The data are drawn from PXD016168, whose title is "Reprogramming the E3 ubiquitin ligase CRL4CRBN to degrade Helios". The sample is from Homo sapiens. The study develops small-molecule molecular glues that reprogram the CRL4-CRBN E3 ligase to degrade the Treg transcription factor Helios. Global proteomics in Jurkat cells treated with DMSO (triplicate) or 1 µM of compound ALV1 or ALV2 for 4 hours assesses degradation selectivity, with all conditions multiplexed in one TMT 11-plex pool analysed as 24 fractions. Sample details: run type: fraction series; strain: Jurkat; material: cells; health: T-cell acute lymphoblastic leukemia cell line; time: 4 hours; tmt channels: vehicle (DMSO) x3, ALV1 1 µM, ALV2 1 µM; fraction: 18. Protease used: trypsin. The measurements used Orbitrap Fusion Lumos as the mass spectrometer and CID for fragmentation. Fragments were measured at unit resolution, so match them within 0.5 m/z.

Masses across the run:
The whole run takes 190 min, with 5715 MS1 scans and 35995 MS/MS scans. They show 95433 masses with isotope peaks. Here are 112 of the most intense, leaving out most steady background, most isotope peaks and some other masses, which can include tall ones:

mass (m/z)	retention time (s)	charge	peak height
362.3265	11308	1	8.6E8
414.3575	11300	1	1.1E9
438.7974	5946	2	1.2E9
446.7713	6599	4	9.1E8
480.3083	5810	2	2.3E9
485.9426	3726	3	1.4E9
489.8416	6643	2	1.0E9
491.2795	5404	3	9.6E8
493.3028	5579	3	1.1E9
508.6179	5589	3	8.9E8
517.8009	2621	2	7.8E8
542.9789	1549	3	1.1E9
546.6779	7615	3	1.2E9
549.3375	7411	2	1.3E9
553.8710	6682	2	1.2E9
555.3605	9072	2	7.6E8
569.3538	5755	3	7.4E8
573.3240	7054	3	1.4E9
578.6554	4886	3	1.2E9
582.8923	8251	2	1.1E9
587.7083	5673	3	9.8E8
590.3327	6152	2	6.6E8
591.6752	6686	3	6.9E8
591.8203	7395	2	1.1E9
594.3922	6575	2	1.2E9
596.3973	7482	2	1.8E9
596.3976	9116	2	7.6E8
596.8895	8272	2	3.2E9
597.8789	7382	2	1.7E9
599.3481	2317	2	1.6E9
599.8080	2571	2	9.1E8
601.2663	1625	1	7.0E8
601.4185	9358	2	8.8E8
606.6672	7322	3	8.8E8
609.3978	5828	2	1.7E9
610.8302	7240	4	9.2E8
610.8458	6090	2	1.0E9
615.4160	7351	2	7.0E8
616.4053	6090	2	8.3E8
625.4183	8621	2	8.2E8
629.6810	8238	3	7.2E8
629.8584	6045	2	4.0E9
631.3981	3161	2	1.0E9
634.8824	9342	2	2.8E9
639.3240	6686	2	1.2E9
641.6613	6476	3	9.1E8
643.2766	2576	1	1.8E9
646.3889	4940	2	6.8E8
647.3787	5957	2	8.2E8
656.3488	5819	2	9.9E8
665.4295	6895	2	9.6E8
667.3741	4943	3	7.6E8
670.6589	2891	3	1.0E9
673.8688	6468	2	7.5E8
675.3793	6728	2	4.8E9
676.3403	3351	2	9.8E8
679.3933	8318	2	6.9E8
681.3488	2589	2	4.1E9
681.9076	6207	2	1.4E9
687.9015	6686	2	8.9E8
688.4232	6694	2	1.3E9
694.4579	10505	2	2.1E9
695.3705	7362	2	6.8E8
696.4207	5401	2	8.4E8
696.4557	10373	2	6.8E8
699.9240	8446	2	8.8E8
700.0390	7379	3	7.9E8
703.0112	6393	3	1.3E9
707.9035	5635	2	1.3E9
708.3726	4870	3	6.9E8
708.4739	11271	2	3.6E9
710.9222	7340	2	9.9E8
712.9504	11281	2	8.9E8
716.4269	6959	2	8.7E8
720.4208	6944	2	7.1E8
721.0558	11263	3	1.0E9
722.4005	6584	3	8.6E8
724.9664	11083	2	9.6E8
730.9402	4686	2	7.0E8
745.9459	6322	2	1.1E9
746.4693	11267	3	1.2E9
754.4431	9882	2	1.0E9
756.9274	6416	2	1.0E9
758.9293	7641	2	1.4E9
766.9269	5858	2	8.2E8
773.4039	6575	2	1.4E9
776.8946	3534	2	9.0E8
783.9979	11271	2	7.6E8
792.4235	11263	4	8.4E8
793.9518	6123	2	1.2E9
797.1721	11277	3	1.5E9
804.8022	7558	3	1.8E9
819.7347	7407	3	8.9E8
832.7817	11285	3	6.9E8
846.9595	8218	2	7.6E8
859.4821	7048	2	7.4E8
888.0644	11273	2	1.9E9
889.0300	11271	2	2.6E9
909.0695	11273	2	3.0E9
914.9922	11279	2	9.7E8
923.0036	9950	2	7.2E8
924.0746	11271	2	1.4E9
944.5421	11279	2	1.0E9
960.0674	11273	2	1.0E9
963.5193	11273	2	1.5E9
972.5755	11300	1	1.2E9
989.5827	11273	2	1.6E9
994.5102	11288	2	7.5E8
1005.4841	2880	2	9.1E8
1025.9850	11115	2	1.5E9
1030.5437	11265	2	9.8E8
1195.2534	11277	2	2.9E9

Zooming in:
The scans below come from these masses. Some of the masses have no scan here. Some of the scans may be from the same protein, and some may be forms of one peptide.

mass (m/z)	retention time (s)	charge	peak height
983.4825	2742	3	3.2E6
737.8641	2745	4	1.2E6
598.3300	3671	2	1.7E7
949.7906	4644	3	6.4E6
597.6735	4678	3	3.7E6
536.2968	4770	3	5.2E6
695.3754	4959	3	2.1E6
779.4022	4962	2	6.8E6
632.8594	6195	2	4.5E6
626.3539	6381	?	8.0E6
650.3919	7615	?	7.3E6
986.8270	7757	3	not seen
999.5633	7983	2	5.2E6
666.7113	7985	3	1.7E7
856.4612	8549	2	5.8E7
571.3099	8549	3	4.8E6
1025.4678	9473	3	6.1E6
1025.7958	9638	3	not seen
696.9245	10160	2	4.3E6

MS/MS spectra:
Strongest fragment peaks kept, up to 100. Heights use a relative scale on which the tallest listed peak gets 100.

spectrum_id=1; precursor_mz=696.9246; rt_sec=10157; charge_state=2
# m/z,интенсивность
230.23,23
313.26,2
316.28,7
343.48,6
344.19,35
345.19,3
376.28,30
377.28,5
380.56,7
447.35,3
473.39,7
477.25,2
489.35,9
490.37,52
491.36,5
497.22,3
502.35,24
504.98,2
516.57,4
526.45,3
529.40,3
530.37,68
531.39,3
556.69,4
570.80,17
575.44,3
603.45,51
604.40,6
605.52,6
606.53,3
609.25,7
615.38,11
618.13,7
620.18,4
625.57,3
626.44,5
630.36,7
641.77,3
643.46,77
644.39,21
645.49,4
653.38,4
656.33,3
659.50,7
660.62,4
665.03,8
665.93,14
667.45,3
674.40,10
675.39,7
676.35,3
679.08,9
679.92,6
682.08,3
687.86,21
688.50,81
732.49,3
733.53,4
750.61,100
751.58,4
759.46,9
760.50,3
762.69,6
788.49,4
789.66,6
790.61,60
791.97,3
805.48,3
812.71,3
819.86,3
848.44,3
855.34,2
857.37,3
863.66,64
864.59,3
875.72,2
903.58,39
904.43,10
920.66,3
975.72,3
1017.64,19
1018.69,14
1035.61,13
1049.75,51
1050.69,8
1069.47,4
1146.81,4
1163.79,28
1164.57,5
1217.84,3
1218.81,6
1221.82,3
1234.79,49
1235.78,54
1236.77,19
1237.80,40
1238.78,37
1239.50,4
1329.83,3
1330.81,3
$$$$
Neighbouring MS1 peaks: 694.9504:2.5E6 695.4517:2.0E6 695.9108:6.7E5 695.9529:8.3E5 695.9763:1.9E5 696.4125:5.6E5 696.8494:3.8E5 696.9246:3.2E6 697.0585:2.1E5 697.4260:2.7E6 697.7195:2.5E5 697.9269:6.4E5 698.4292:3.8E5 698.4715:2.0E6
Assignment: [TMT6plex]-NWLFLNK[TMT6plex] - high
From: Ubiquitin carboxyl-terminal hydrolase 32 (USP32, Q8NFA0)
Peak labels: 316.28 [a1], 344.19 [b1], 376.28 [y1], 377.28 [y1 13C], 473.39 [y2-NH3], 490.37 [y2], 491.36 [y2 13C], 502.35 [a2], 530.37 [b2], 531.39 [b2 13C], 603.45 [y3], 604.40 [y3 13C], 615.38 [a3], 626.44 [b3-NH3], 643.46 [b3], 644.39 [b3 13C], 687.86 [prec-H2O++], 732.49 [y4-H2O], 733.53 [y4-NH3], 750.61 [y4], 751.58 [y4 13C], 790.61 [b4], 863.66 [y5], 864.59 [y5 13C], 903.58 [b5], 904.43 [b5 13C], 1017.64 [b6], 1018.69 [b6 13C], 1049.75 [y6], 1050.69 [y6 13C]

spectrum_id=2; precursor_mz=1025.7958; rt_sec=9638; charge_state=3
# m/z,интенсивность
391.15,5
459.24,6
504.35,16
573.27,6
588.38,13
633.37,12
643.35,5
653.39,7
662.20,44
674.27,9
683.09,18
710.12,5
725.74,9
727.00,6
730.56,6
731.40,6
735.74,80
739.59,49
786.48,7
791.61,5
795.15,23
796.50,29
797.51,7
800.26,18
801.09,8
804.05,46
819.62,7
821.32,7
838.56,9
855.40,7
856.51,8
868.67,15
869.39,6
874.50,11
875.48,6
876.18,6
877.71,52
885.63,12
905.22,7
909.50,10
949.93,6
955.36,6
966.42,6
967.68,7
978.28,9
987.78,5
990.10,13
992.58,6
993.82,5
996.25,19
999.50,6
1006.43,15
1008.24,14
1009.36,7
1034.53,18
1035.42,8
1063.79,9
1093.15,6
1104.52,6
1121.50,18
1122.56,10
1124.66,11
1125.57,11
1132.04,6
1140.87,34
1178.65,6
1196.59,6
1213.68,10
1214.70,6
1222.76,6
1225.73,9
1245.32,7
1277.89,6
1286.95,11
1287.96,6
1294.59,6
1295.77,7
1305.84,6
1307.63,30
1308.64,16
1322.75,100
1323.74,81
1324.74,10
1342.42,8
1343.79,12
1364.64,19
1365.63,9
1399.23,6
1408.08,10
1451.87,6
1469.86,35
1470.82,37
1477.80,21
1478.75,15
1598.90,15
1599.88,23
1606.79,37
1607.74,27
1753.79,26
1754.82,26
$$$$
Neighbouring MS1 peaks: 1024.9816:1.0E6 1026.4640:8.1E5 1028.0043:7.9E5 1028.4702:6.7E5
Assignment: [TMT6plex]-NDEN[Deamidated]GNC[Carbamidomethyl]SGEGIEFPTTNLYELESR - medium; alternatively [TMT6plex]-NDENGN[Deamidated]C[Carbamidomethyl]SGEGIEFPTTNLYELESR - very low
The site of the modification is ambiguous.
From: Ubiquitin carboxyl-terminal hydrolase 24 (USP24, Q9UPU5)
Peak labels (best match): 391.15 [y3], 459.24 [b2], 504.35 [y4], 588.38 [b3], 633.37 [y5], 662.20 [y11++], 683.09 [b11++], 730.56 [b12-H2O++], 735.74 [y12++], 739.59 [b12++], 795.15 [b13-H2O++], 796.50 [y6], 797.51 [y6 13C], 800.26 [y13++], 804.05 [b13++], 868.67 [b14-H2O++], 874.50 [b6], 875.48 [b6 13C], 876.18 [y15-H2O++], 877.71 [b14++], 909.50 [y7], 967.68 [b16-H2O++], 978.28 [y17++], 1034.53 [b7], 1035.42 [b7 13C], 1104.52 [b8-NH3], 1121.50 [b8], 1122.56 [b8 13C], 1124.66 [y9], 1140.87 [b19++], 1225.73 [y10], 1286.95 [b21++], 1305.84 [y11-NH3], 1307.63 [b10], 1308.64 [b10 13C], 1322.75 [y11], 1323.74 [y11 13C], 1364.64 [b11], 1365.63 [b11 13C], 1408.08 [b23++], 1469.86 [y12], 1470.82 [y12 13C], 1477.80 [b12], 1478.75 [b12 13C], 1598.90 [y13], 1606.79 [b13], 1607.74 [b13 13C], 1753.79 [b14], 1754.82 [b14 13C]

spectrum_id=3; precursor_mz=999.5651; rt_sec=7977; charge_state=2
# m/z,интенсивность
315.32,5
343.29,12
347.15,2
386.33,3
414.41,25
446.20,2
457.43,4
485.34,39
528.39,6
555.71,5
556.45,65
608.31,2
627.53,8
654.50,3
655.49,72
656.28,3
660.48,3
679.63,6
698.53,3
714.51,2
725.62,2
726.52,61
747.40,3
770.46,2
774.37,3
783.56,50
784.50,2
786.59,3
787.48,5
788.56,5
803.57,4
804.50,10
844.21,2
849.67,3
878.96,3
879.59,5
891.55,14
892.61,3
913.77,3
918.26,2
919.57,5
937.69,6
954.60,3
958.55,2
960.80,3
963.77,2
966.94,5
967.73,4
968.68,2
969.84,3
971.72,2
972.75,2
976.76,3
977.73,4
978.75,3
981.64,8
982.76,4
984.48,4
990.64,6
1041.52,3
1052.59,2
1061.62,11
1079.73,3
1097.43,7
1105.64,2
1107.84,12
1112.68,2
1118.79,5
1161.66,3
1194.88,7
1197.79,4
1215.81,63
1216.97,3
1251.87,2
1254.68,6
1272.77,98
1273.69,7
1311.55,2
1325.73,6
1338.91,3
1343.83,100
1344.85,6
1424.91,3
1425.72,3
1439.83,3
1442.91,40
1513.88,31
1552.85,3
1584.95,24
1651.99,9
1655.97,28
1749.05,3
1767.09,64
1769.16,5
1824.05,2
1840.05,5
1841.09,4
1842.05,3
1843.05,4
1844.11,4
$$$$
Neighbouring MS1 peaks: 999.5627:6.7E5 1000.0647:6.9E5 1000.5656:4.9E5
Assignment: [TMT6plex]-LAAAVAGPGGLSGSTLVDGR - high
From: Ubiquitin carboxyl-terminal hydrolase 24 (USP24, Q9UPU5)
Peak labels: 315.32 [a1], 343.29 [b1], 347.15 [y3], 386.33 [a2], 414.41 [b2], 446.20 [y4], 457.43 [a3], 485.34 [b3], 528.39 [a4], 556.45 [b4], 627.53 [a5], 655.49 [b5], 660.48 [y6], 698.53 [a6], 726.52 [b6], 747.40 [y7], 783.56 [b7], 784.50 [b7 13C], 786.59 [y8-H2O], 787.48 [y8-NH3], 804.50 [y8], 891.55 [y9], 892.61 [y9 13C], 919.57 [b9-H2O], 937.69 [b9], 976.76 [b10-H2O], 990.64 [prec-H2O++], 1061.62 [y11], 1079.73 [a11], 1107.84 [b11], 1118.79 [y12], 1194.88 [b12], 1197.79 [y13-H2O], 1215.81 [y13], 1216.97 [y13 13C], 1251.87 [b13], 1254.68 [y14-H2O], 1272.77 [y14], 1273.69 [y14 13C], 1325.73 [y15-H2O], 1338.91 [b14], 1343.83 [y15], 1344.85 [y15 13C], 1424.91 [y16-H2O], 1439.83 [b15], 1442.91 [y16], 1513.88 [y17], 1584.95 [y18], 1651.99 [b17], 1655.97 [y19], 1749.05 [b18-H2O], 1767.09 [b18], 1824.05 [b19]

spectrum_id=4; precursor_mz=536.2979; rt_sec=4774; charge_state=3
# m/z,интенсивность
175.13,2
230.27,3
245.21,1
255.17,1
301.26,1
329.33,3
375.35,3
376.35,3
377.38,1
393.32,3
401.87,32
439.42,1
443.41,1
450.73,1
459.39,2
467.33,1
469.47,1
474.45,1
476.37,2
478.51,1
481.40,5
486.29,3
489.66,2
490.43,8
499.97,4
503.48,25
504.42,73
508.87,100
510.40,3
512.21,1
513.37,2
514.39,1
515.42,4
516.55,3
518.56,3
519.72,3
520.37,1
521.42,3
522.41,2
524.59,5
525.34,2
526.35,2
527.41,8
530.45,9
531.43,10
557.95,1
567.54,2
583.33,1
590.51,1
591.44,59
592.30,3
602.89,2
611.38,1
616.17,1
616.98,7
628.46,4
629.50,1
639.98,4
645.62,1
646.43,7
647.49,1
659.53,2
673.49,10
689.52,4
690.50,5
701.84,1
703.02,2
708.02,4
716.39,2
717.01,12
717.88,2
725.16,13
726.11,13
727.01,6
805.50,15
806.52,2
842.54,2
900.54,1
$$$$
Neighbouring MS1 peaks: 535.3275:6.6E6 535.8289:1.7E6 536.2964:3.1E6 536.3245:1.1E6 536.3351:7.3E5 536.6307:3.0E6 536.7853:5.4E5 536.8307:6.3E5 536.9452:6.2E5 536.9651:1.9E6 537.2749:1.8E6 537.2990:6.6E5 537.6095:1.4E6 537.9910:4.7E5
Assignment: [TMT6plex]-VFDVDRDGVLSR - high
From: Ubiquitin carboxyl-terminal hydrolase 32 (USP32, Q8NFA0)
Peak labels: 175.13 [y1], 329.33 [b1], 375.35 [y3], 401.87 [y7++], 481.40 [b6++], 508.87 [y9++], 513.37 [y5-H2O], 531.43 [y5], 567.54 [b8++], 591.44 [b3], 592.30 [b3 13C], 616.98 [b9++], 628.46 [y6-H2O], 629.50 [y6-H2O 13C], 639.98 [y11++], 646.43 [y6], 647.49 [y6 13C], 673.49 [b10++], 690.50 [b4], 717.01 [b11++], 805.50 [b5], 806.52 [b5 13C]

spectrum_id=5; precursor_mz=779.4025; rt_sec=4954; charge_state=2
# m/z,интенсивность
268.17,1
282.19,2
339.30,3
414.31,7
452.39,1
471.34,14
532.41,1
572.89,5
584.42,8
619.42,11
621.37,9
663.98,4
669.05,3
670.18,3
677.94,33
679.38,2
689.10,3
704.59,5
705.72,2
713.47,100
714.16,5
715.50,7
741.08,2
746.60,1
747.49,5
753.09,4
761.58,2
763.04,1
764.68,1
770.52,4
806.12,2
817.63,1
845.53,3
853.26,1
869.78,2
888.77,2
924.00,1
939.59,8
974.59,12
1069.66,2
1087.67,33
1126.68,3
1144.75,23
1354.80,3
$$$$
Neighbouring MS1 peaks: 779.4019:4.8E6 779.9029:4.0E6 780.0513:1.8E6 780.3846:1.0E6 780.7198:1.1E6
Assignment: [TMT6plex]-SNTSPEELGPLAN - high
From: Talin-1 (TLN1, Q9Y490)
Peak labels: 471.34 [y5], 532.41 [b3], 584.42 [y6], 619.42 [b4], 713.47 [y7], 770.52 [prec-H2O++], 845.53 [b6], 939.59 [y9], 974.59 [b7], 1069.66 [b8-H2O], 1087.67 [b8], 1126.68 [b9-H2O], 1144.75 [b9], 1354.80 [b11]

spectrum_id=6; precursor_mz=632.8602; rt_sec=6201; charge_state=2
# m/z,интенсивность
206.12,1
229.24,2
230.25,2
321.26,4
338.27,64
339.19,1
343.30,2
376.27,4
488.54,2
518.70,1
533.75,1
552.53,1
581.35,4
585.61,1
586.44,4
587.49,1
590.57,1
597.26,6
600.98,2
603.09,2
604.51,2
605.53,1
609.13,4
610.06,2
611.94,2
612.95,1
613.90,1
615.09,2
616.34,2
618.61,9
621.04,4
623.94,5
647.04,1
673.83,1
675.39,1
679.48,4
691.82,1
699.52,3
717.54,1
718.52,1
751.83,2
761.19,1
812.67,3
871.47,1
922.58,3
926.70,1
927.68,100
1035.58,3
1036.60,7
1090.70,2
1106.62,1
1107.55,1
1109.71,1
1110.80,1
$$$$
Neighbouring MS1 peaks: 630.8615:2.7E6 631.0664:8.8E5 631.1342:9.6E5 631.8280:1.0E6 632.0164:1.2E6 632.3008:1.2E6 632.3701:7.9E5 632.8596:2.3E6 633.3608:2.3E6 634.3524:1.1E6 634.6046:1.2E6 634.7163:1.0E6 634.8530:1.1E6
Assignment: [TMT6plex]-LGGEILDYR - high
From: Actin-binding LIM protein 2 (ABLIM2, Q6H8Q1)
Peak labels: 321.26 [y2-NH3], 338.27 [y2], 586.44 [b4], 587.49 [b4 13C], 623.94 [prec-H2O++], 679.48 [y5], 699.52 [b5], 812.67 [b6], 922.58 [y8], 927.68 [b7]

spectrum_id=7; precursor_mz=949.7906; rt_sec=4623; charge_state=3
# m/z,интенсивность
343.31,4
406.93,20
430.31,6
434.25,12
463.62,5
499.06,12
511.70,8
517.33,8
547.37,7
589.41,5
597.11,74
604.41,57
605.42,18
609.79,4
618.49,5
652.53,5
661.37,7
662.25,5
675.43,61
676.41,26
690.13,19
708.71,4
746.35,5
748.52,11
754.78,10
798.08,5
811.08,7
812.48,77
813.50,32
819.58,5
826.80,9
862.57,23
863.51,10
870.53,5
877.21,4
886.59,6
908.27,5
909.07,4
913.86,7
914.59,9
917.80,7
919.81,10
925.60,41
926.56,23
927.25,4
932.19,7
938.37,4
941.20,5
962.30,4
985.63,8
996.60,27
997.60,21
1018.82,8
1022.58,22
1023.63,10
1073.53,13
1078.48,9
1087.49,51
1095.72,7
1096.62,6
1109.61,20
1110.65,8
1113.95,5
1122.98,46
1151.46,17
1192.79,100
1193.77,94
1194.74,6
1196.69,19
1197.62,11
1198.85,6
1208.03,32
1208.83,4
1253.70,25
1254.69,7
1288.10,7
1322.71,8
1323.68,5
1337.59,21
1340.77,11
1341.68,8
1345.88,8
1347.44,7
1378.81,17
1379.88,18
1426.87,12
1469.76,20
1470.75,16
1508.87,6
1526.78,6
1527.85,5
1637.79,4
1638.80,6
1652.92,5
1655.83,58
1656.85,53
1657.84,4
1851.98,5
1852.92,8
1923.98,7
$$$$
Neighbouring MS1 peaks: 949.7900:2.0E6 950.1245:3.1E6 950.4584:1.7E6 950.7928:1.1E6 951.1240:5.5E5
Assignment: [TMT6plex]-LSSSGSNC[Carbamidomethyl]SSGSEGEPVALHAGIC[Carbamidomethyl]VR - high
From: Ubiquitin carboxyl-terminal hydrolase 24 (USP24, Q9UPU5)
Peak labels: 343.31 [b1], 406.93 [y7++], 430.31 [b2], 434.25 [y3], 499.06 [y9++], 517.33 [b3], 547.37 [y4], 597.11 [y11++], 604.41 [y5 or b4], 675.43 [y6], 676.41 [y6 13C], 690.13 [y13++], 748.52 [b6], 754.78 [y14++], 798.08 [y15++], 812.48 [y7], 813.50 [y7 13C], 819.58 [b15-H2O++], 826.80 [y16++], 862.57 [b7], 863.51 [b7 13C], 877.21 [b16++], 925.60 [y8], 996.60 [y9], 997.60 [y9 13C], 1018.82 [b19++], 1022.58 [b8], 1023.63 [b8 13C], 1087.49 [b20++], 1095.72 [y10], 1096.62 [y10 13C], 1109.61 [b9], 1110.65 [b9 13C], 1122.98 [y22++ or b21++], 1151.46 [b22++], 1192.79 [y11], 1193.77 [y11 13C], 1196.69 [b10], 1197.62 [b10 13C], 1208.03 [b23++], 1253.70 [b11], 1254.69 [b11 13C], 1322.71 [b12-H2O], 1337.59 [b25++], 1340.77 [b12], 1341.68 [b12 13C], 1378.81 [y13], 1379.88 [y13 13C], 1469.76 [b13], 1470.75 [b13 13C], 1526.78 [b14], 1527.85 [b14 13C], 1637.79 [b15-H2O], 1638.80 [b15-NH3], 1655.83 [b15], 1656.85 [b15 13C], 1851.98 [b17]

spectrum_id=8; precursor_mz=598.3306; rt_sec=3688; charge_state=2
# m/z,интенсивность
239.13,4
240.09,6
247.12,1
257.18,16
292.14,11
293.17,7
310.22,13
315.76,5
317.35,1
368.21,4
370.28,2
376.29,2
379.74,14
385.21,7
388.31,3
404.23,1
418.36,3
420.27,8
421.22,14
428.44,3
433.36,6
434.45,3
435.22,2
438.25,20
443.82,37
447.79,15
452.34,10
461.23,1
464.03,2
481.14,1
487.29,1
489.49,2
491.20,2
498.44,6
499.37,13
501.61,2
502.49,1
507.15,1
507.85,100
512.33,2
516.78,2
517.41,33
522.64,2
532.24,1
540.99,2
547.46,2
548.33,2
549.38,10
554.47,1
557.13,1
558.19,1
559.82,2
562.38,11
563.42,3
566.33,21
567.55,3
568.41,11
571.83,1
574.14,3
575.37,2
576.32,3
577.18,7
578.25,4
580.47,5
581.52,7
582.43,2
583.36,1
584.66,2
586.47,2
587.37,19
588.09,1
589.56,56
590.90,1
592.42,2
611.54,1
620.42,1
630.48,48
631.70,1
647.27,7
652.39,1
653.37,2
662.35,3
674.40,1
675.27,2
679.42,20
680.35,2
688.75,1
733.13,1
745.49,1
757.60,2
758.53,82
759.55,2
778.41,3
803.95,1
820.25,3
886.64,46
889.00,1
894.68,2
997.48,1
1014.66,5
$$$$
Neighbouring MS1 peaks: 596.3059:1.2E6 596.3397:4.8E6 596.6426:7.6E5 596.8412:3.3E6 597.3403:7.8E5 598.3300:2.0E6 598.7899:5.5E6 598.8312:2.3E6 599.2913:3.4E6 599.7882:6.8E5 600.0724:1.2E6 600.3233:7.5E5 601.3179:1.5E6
Assignment: [TMT6plex]-STVLQQQY - high
From: Talin-1 (TLN1, Q9Y490)
Peak labels: 292.14 [y2-H2O], 310.22 [y2], 418.36 [b2], 420.27 [y3-H2O], 421.22 [y3-NH3], 438.25 [y3], 489.49 [a3], 499.37 [b3-H2O], 517.41 [b3], 549.38 [y4-NH3], 566.33 [y4], 589.56 [prec-H2O++], 630.48 [b4], 662.35 [y5-NH3], 679.42 [y5], 680.35 [y5 13C], 758.53 [b5], 759.55 [b5 13C], 778.41 [y6], 886.64 [b6], 1014.66 [b7]

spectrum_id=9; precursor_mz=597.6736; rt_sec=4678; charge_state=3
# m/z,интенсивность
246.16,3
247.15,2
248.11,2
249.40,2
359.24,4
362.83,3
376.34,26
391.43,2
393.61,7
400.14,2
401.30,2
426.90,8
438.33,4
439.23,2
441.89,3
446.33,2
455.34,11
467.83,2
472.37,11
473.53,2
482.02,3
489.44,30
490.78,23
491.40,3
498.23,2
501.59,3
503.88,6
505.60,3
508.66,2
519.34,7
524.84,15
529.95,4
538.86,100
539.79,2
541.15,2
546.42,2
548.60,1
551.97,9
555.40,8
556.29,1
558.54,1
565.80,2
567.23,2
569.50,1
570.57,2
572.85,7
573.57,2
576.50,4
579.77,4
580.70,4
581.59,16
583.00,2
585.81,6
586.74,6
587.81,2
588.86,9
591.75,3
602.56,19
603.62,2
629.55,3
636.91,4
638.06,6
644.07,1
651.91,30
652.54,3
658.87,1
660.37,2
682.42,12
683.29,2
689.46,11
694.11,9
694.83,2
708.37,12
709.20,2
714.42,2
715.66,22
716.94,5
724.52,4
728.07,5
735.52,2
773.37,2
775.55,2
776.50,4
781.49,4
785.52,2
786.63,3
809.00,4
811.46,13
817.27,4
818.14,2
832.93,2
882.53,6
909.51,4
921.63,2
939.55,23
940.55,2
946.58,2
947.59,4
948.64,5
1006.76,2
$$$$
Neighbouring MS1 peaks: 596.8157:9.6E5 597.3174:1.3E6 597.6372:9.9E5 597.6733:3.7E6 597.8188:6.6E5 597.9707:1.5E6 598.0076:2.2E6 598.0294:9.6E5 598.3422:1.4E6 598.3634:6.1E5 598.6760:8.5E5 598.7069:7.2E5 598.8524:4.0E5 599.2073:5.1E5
Assignment: [TMT6plex]-ETNDSYHIILK[TMT6plex] - high
From: Alpha-globin transcription factor CP2 (TFCP2, Q12800)
Peak labels: 359.24 [b1], 376.34 [y1], 426.90 [y5++], 472.37 [y2-NH3 or y10-H2O+++], 489.44 [y2], 538.86 [b7++], 551.97 [y7++], 602.56 [y3], 603.62 [y3 13C], 651.91 [b9++], 689.46 [b4], 715.66 [y4], 776.50 [b5], 939.55 [b6], 940.55 [b6 13C]

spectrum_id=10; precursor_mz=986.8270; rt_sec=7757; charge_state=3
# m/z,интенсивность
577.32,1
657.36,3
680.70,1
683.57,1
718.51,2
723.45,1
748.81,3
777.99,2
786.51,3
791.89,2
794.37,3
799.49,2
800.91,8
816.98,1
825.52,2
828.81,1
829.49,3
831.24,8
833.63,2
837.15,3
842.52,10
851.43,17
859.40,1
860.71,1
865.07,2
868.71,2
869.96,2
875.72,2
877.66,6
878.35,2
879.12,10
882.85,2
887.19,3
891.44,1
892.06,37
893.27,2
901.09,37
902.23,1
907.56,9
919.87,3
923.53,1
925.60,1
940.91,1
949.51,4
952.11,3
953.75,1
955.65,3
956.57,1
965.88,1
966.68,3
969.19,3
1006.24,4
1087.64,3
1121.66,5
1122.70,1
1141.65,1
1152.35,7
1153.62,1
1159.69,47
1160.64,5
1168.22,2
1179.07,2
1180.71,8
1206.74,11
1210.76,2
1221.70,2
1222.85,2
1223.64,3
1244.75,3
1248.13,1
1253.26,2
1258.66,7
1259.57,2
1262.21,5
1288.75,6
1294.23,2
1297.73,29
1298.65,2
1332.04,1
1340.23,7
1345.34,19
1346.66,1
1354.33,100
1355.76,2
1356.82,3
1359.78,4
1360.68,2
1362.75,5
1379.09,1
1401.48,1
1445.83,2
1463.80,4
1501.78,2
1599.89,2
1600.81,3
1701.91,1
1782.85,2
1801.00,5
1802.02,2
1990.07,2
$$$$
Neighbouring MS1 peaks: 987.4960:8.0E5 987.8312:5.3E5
Assignment: unidentified

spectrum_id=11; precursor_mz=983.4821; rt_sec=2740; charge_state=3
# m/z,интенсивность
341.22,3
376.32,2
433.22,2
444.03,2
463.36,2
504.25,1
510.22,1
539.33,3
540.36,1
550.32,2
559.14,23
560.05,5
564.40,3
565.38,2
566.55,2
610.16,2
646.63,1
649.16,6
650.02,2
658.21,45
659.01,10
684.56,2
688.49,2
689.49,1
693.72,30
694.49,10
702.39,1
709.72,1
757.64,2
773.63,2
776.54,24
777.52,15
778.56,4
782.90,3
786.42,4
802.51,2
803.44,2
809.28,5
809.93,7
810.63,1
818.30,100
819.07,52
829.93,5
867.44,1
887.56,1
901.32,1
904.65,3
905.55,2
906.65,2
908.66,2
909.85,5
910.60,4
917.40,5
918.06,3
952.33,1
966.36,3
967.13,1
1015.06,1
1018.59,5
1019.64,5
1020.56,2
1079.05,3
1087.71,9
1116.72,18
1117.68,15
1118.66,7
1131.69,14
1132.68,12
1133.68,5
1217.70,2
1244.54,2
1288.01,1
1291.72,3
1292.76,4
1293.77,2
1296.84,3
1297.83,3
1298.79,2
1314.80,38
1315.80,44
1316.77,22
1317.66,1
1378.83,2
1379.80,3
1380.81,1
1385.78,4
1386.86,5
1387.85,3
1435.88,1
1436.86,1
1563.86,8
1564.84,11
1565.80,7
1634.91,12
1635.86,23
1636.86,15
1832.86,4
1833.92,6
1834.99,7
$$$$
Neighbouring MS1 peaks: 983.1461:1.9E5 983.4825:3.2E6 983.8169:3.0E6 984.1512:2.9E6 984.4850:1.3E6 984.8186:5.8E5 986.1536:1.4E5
Assignment: [TMT6plex]-GATTQNSEIC[Carbamidomethyl]SGQAPTPDQPDTSK[TMT6plex] - high
From: Twinkle mtDNA helicase (TWNK, Q96RR1)
Peak labels: 376.32 [y1], 559.14 [y8++], 564.40 [y3], 658.21 [y10++], 693.72 [y11++], 776.54 [y5], 777.52 [y5 13C], 802.51 [b6], 818.30 [b14++], 904.65 [y6], 905.55 [y6 13C], 966.36 [y16++], 1018.59 [b8], 1116.72 [y8], 1117.68 [y8 13C], 1131.69 [b9], 1132.68 [b9 13C], 1291.72 [b10], 1314.80 [y10], 1385.78 [y11], 1563.86 [b13], 1634.91 [b14], 1832.86 [b16]

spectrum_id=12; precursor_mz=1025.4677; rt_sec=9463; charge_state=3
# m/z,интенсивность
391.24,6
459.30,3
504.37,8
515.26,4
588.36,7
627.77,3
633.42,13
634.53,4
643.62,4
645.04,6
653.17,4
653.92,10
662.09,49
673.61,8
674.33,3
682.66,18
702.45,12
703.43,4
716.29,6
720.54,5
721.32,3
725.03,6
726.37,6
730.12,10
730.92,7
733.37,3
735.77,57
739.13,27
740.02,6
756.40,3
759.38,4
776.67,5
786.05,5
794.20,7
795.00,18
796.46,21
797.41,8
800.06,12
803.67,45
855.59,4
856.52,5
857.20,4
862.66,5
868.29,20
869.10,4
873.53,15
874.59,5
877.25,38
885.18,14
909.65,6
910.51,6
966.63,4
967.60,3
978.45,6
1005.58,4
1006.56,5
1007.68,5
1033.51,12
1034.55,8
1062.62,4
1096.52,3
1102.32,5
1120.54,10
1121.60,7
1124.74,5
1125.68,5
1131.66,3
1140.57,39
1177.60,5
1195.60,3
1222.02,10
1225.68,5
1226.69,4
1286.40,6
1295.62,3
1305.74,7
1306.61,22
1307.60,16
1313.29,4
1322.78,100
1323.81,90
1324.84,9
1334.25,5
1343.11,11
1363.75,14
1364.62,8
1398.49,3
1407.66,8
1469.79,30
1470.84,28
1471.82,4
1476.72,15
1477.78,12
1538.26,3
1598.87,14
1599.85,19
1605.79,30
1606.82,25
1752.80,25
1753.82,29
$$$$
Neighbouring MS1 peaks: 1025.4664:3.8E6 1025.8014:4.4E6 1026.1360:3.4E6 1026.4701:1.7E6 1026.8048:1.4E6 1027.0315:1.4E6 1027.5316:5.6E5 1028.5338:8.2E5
Assignment: [TMT6plex]-NDENGNC[Carbamidomethyl]SGEGIEFPTTNLYELESR - high
From: Ubiquitin carboxyl-terminal hydrolase 24 (USP24, Q9UPU5)
Peak labels: 391.24 [y3], 459.30 [b2], 504.37 [y4], 588.36 [b3], 633.42 [y5], 634.53 [y5 13C], 653.92 [b10++], 662.09 [y11++], 702.45 [b4], 703.43 [b4 13C], 730.12 [b12-H2O++], 735.77 [y12++], 739.13 [b12++], 759.38 [b5], 796.46 [y6], 797.41 [y6 13C], 800.06 [y13++], 803.67 [b13++], 873.53 [b6], 874.59 [b6 13C], 877.25 [b14++], 885.18 [y15++], 909.65 [y7], 1006.56 [y8-NH3], 1033.51 [b7], 1034.55 [b7 13C], 1120.54 [b8], 1121.60 [b8 13C], 1124.74 [y9], 1177.60 [b9], 1222.02 [b20++], 1225.68 [y10], 1226.69 [y10 13C], 1305.74 [y11-NH3], 1306.61 [b10], 1307.60 [b10 13C], 1322.78 [y11], 1323.81 [y11 13C], 1363.75 [b11], 1364.62 [b11 13C], 1469.79 [y12], 1470.84 [y12 13C], 1476.72 [b12], 1477.78 [b12 13C], 1598.87 [y13], 1605.79 [b13], 1606.82 [b13 13C], 1752.80 [b14], 1753.82 [b14 13C]

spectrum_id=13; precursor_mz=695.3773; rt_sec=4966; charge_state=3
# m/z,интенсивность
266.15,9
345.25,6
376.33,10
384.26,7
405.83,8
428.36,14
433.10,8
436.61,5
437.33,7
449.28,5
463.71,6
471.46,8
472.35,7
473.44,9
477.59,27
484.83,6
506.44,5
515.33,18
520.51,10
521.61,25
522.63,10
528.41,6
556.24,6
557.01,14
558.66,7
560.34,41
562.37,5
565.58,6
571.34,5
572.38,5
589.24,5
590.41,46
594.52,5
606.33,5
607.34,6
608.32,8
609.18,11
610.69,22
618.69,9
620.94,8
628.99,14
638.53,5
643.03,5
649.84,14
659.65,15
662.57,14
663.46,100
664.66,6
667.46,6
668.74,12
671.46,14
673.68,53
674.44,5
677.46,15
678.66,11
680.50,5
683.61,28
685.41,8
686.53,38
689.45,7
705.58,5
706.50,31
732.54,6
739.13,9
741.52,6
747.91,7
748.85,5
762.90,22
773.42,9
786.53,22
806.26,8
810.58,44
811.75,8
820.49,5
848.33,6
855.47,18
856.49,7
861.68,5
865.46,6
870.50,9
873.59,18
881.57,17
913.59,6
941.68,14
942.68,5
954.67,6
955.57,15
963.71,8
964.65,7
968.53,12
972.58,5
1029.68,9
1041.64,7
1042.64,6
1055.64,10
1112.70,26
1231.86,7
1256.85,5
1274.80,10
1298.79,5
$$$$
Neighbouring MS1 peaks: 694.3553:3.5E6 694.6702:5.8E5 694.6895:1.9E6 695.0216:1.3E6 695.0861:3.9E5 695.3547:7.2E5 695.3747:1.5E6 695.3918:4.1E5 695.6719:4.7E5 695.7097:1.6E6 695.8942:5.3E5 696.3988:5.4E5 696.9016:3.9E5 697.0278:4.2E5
Assignment: [TMT6plex]-C[Carbamidomethyl]SLPVSVGSSAHLSQGLR - high
From: Actin-binding LIM protein 2 (ABLIM2, Q6H8Q1)
Peak labels: 345.25 [y3], 405.83 [y7++], 449.28 [a2], 473.44 [y4], 484.83 [y9++], 528.41 [y10++], 557.01 [y11++], 560.34 [y5], 562.37 [a3], 572.38 [b3-H2O], 590.41 [b3], 628.99 [b11-H2O++], 649.84 [y13++], 673.68 [y6], 706.50 [b12++], 739.13 [y15-H2O++], 747.91 [y15++], 762.90 [b13++], 786.53 [b5], 810.58 [y7], 811.75 [y7 13C], 855.47 [b6-H2O], 856.49 [b6-H2O 13C], 870.50 [b15++], 873.59 [b6], 881.57 [y8], 954.67 [b7-H2O], 955.57 [b17++], 968.53 [y9], 972.58 [b7], 1029.68 [b8], 1055.64 [y10], 1112.70 [y11], 1274.80 [b11], 1298.79 [y13]

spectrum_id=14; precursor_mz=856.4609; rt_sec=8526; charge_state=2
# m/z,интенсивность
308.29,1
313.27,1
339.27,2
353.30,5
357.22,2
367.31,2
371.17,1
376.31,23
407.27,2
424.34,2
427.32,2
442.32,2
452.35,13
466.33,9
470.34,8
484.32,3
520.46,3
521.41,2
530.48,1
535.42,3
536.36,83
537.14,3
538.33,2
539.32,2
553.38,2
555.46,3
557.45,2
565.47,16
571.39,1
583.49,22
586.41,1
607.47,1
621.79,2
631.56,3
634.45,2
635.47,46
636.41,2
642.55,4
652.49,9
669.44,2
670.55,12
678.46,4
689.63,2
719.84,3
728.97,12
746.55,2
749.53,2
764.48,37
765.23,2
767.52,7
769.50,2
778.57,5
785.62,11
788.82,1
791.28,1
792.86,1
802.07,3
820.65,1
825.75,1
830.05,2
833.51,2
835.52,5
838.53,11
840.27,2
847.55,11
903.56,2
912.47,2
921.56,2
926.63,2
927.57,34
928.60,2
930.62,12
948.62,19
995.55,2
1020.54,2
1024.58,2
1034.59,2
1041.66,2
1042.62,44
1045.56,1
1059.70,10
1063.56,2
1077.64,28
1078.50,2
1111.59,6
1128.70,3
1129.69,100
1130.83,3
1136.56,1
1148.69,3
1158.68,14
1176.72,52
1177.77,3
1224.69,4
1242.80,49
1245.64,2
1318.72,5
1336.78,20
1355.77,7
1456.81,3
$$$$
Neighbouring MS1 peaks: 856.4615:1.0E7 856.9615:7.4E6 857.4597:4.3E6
Assignment: GVVTLLSDYEVC[Carbamidomethyl]K[TMT6plex] - high
From: mRNA turnover protein 4 homolog (MRTO4, Q9UKD2)
Peak labels: 339.27 [b4-H2O], 376.31 [y1], 442.32 [a5], 452.35 [b5-H2O], 470.34 [b5], 536.36 [y2], 555.46 [a6], 565.47 [b6-H2O or y7++], 583.49 [b6], 635.47 [y3], 636.41 [y3 13C], 642.55 [a7], 652.49 [b7-H2O], 670.55 [b7], 678.46 [y9++], 728.97 [y10++], 746.55 [y4-H2O], 764.48 [y4], 767.52 [b8-H2O], 778.57 [y11++], 785.62 [b8], 847.55 [prec-H2O++], 927.57 [y5], 928.60 [y5 13C], 930.62 [b9-H2O], 948.62 [b9], 1042.62 [y6], 1059.70 [b10-H2O], 1077.64 [b10], 1078.50 [b10 13C], 1111.59 [y7-H2O], 1129.69 [y7], 1130.83 [y7 13C], 1148.69 [a11], 1158.68 [b11-H2O], 1176.72 [b11], 1177.77 [b11 13C], 1224.69 [y8-H2O], 1242.80 [y8], 1318.72 [b12-H2O], 1336.78 [b12], 1355.77 [y9], 1456.81 [y10]

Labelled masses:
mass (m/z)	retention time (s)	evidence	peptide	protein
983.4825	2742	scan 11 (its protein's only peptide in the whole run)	[TMT6plex]-GATTQNSEIC[Carbamidomethyl]SGQAPTPDQPDTSK[TMT6plex]	TWNK (rests on one peptide)
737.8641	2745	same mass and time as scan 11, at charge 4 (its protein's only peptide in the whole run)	[TMT6plex]-GATTQNSEIC[Carbamidomethyl]SGQAPTPDQPDTSK[TMT6plex]	TWNK (rests on one peptide)
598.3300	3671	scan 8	[TMT6plex]-STVLQQQY	TLN1
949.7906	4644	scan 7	[TMT6plex]-LSSSGSNC[Carbamidomethyl]SSGSEGEPVALHAGIC[Carbamidomethyl]VR	USP24
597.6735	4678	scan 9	[TMT6plex]-ETNDSYHIILK[TMT6plex]	TFCP2
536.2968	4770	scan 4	[TMT6plex]-VFDVDRDGVLSR	USP32
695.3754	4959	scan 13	[TMT6plex]-C[Carbamidomethyl]SLPVSVGSSAHLSQGLR	ABLIM2
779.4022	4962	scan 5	[TMT6plex]-SNTSPEELGPLAN	TLN1
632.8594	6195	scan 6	[TMT6plex]-LGGEILDYR	ABLIM2
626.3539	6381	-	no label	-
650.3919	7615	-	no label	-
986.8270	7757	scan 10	no label	-
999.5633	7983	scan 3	[TMT6plex]-LAAAVAGPGGLSGSTLVDGR	USP24
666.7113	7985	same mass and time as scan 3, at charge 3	[TMT6plex]-LAAAVAGPGGLSGSTLVDGR	USP24
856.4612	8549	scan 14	GVVTLLSDYEVC[Carbamidomethyl]K[TMT6plex]	MRTO4
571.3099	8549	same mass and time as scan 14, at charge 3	GVVTLLSDYEVC[Carbamidomethyl]K[TMT6plex]	MRTO4
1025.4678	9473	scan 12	[TMT6plex]-NDENGNC[Carbamidomethyl]SGEGIEFPTTNLYELESR	USP24
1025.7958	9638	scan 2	[TMT6plex]-NDEN[Deamidated]GNC[Carbamidomethyl]SGEGIEFPTTNLYELESR (site uncertain)	USP24
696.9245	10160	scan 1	[TMT6plex]-NWLFLNK[TMT6plex]	USP32

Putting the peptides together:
- Scans 1 and 4: 2 peptides of Ubiquitin carboxyl-terminal hydrolase 32 (USP32, Q8NFA0). These scans cover residues 148-154 and 275-286 of its 1604 residues.
- Scans 2, 3, 7 and 12: 3 peptides of Ubiquitin carboxyl-terminal hydrolase 24 (USP24, Q9UPU5). These scans cover residues 110-134, 682-701 and 1370-1395 of its 2620 residues.
- Scans 5 and 8: 2 peptides of Talin-1 (TLN1, Q9Y490). These scans cover residues 429-436 and 1875-1887 of its 2541 residues.
- Scans 6 and 13: 2 peptides of Actin-binding LIM protein 2 (ABLIM2, Q6H8Q1). These scans cover residues 134-151 and 303-311 of its 611 residues.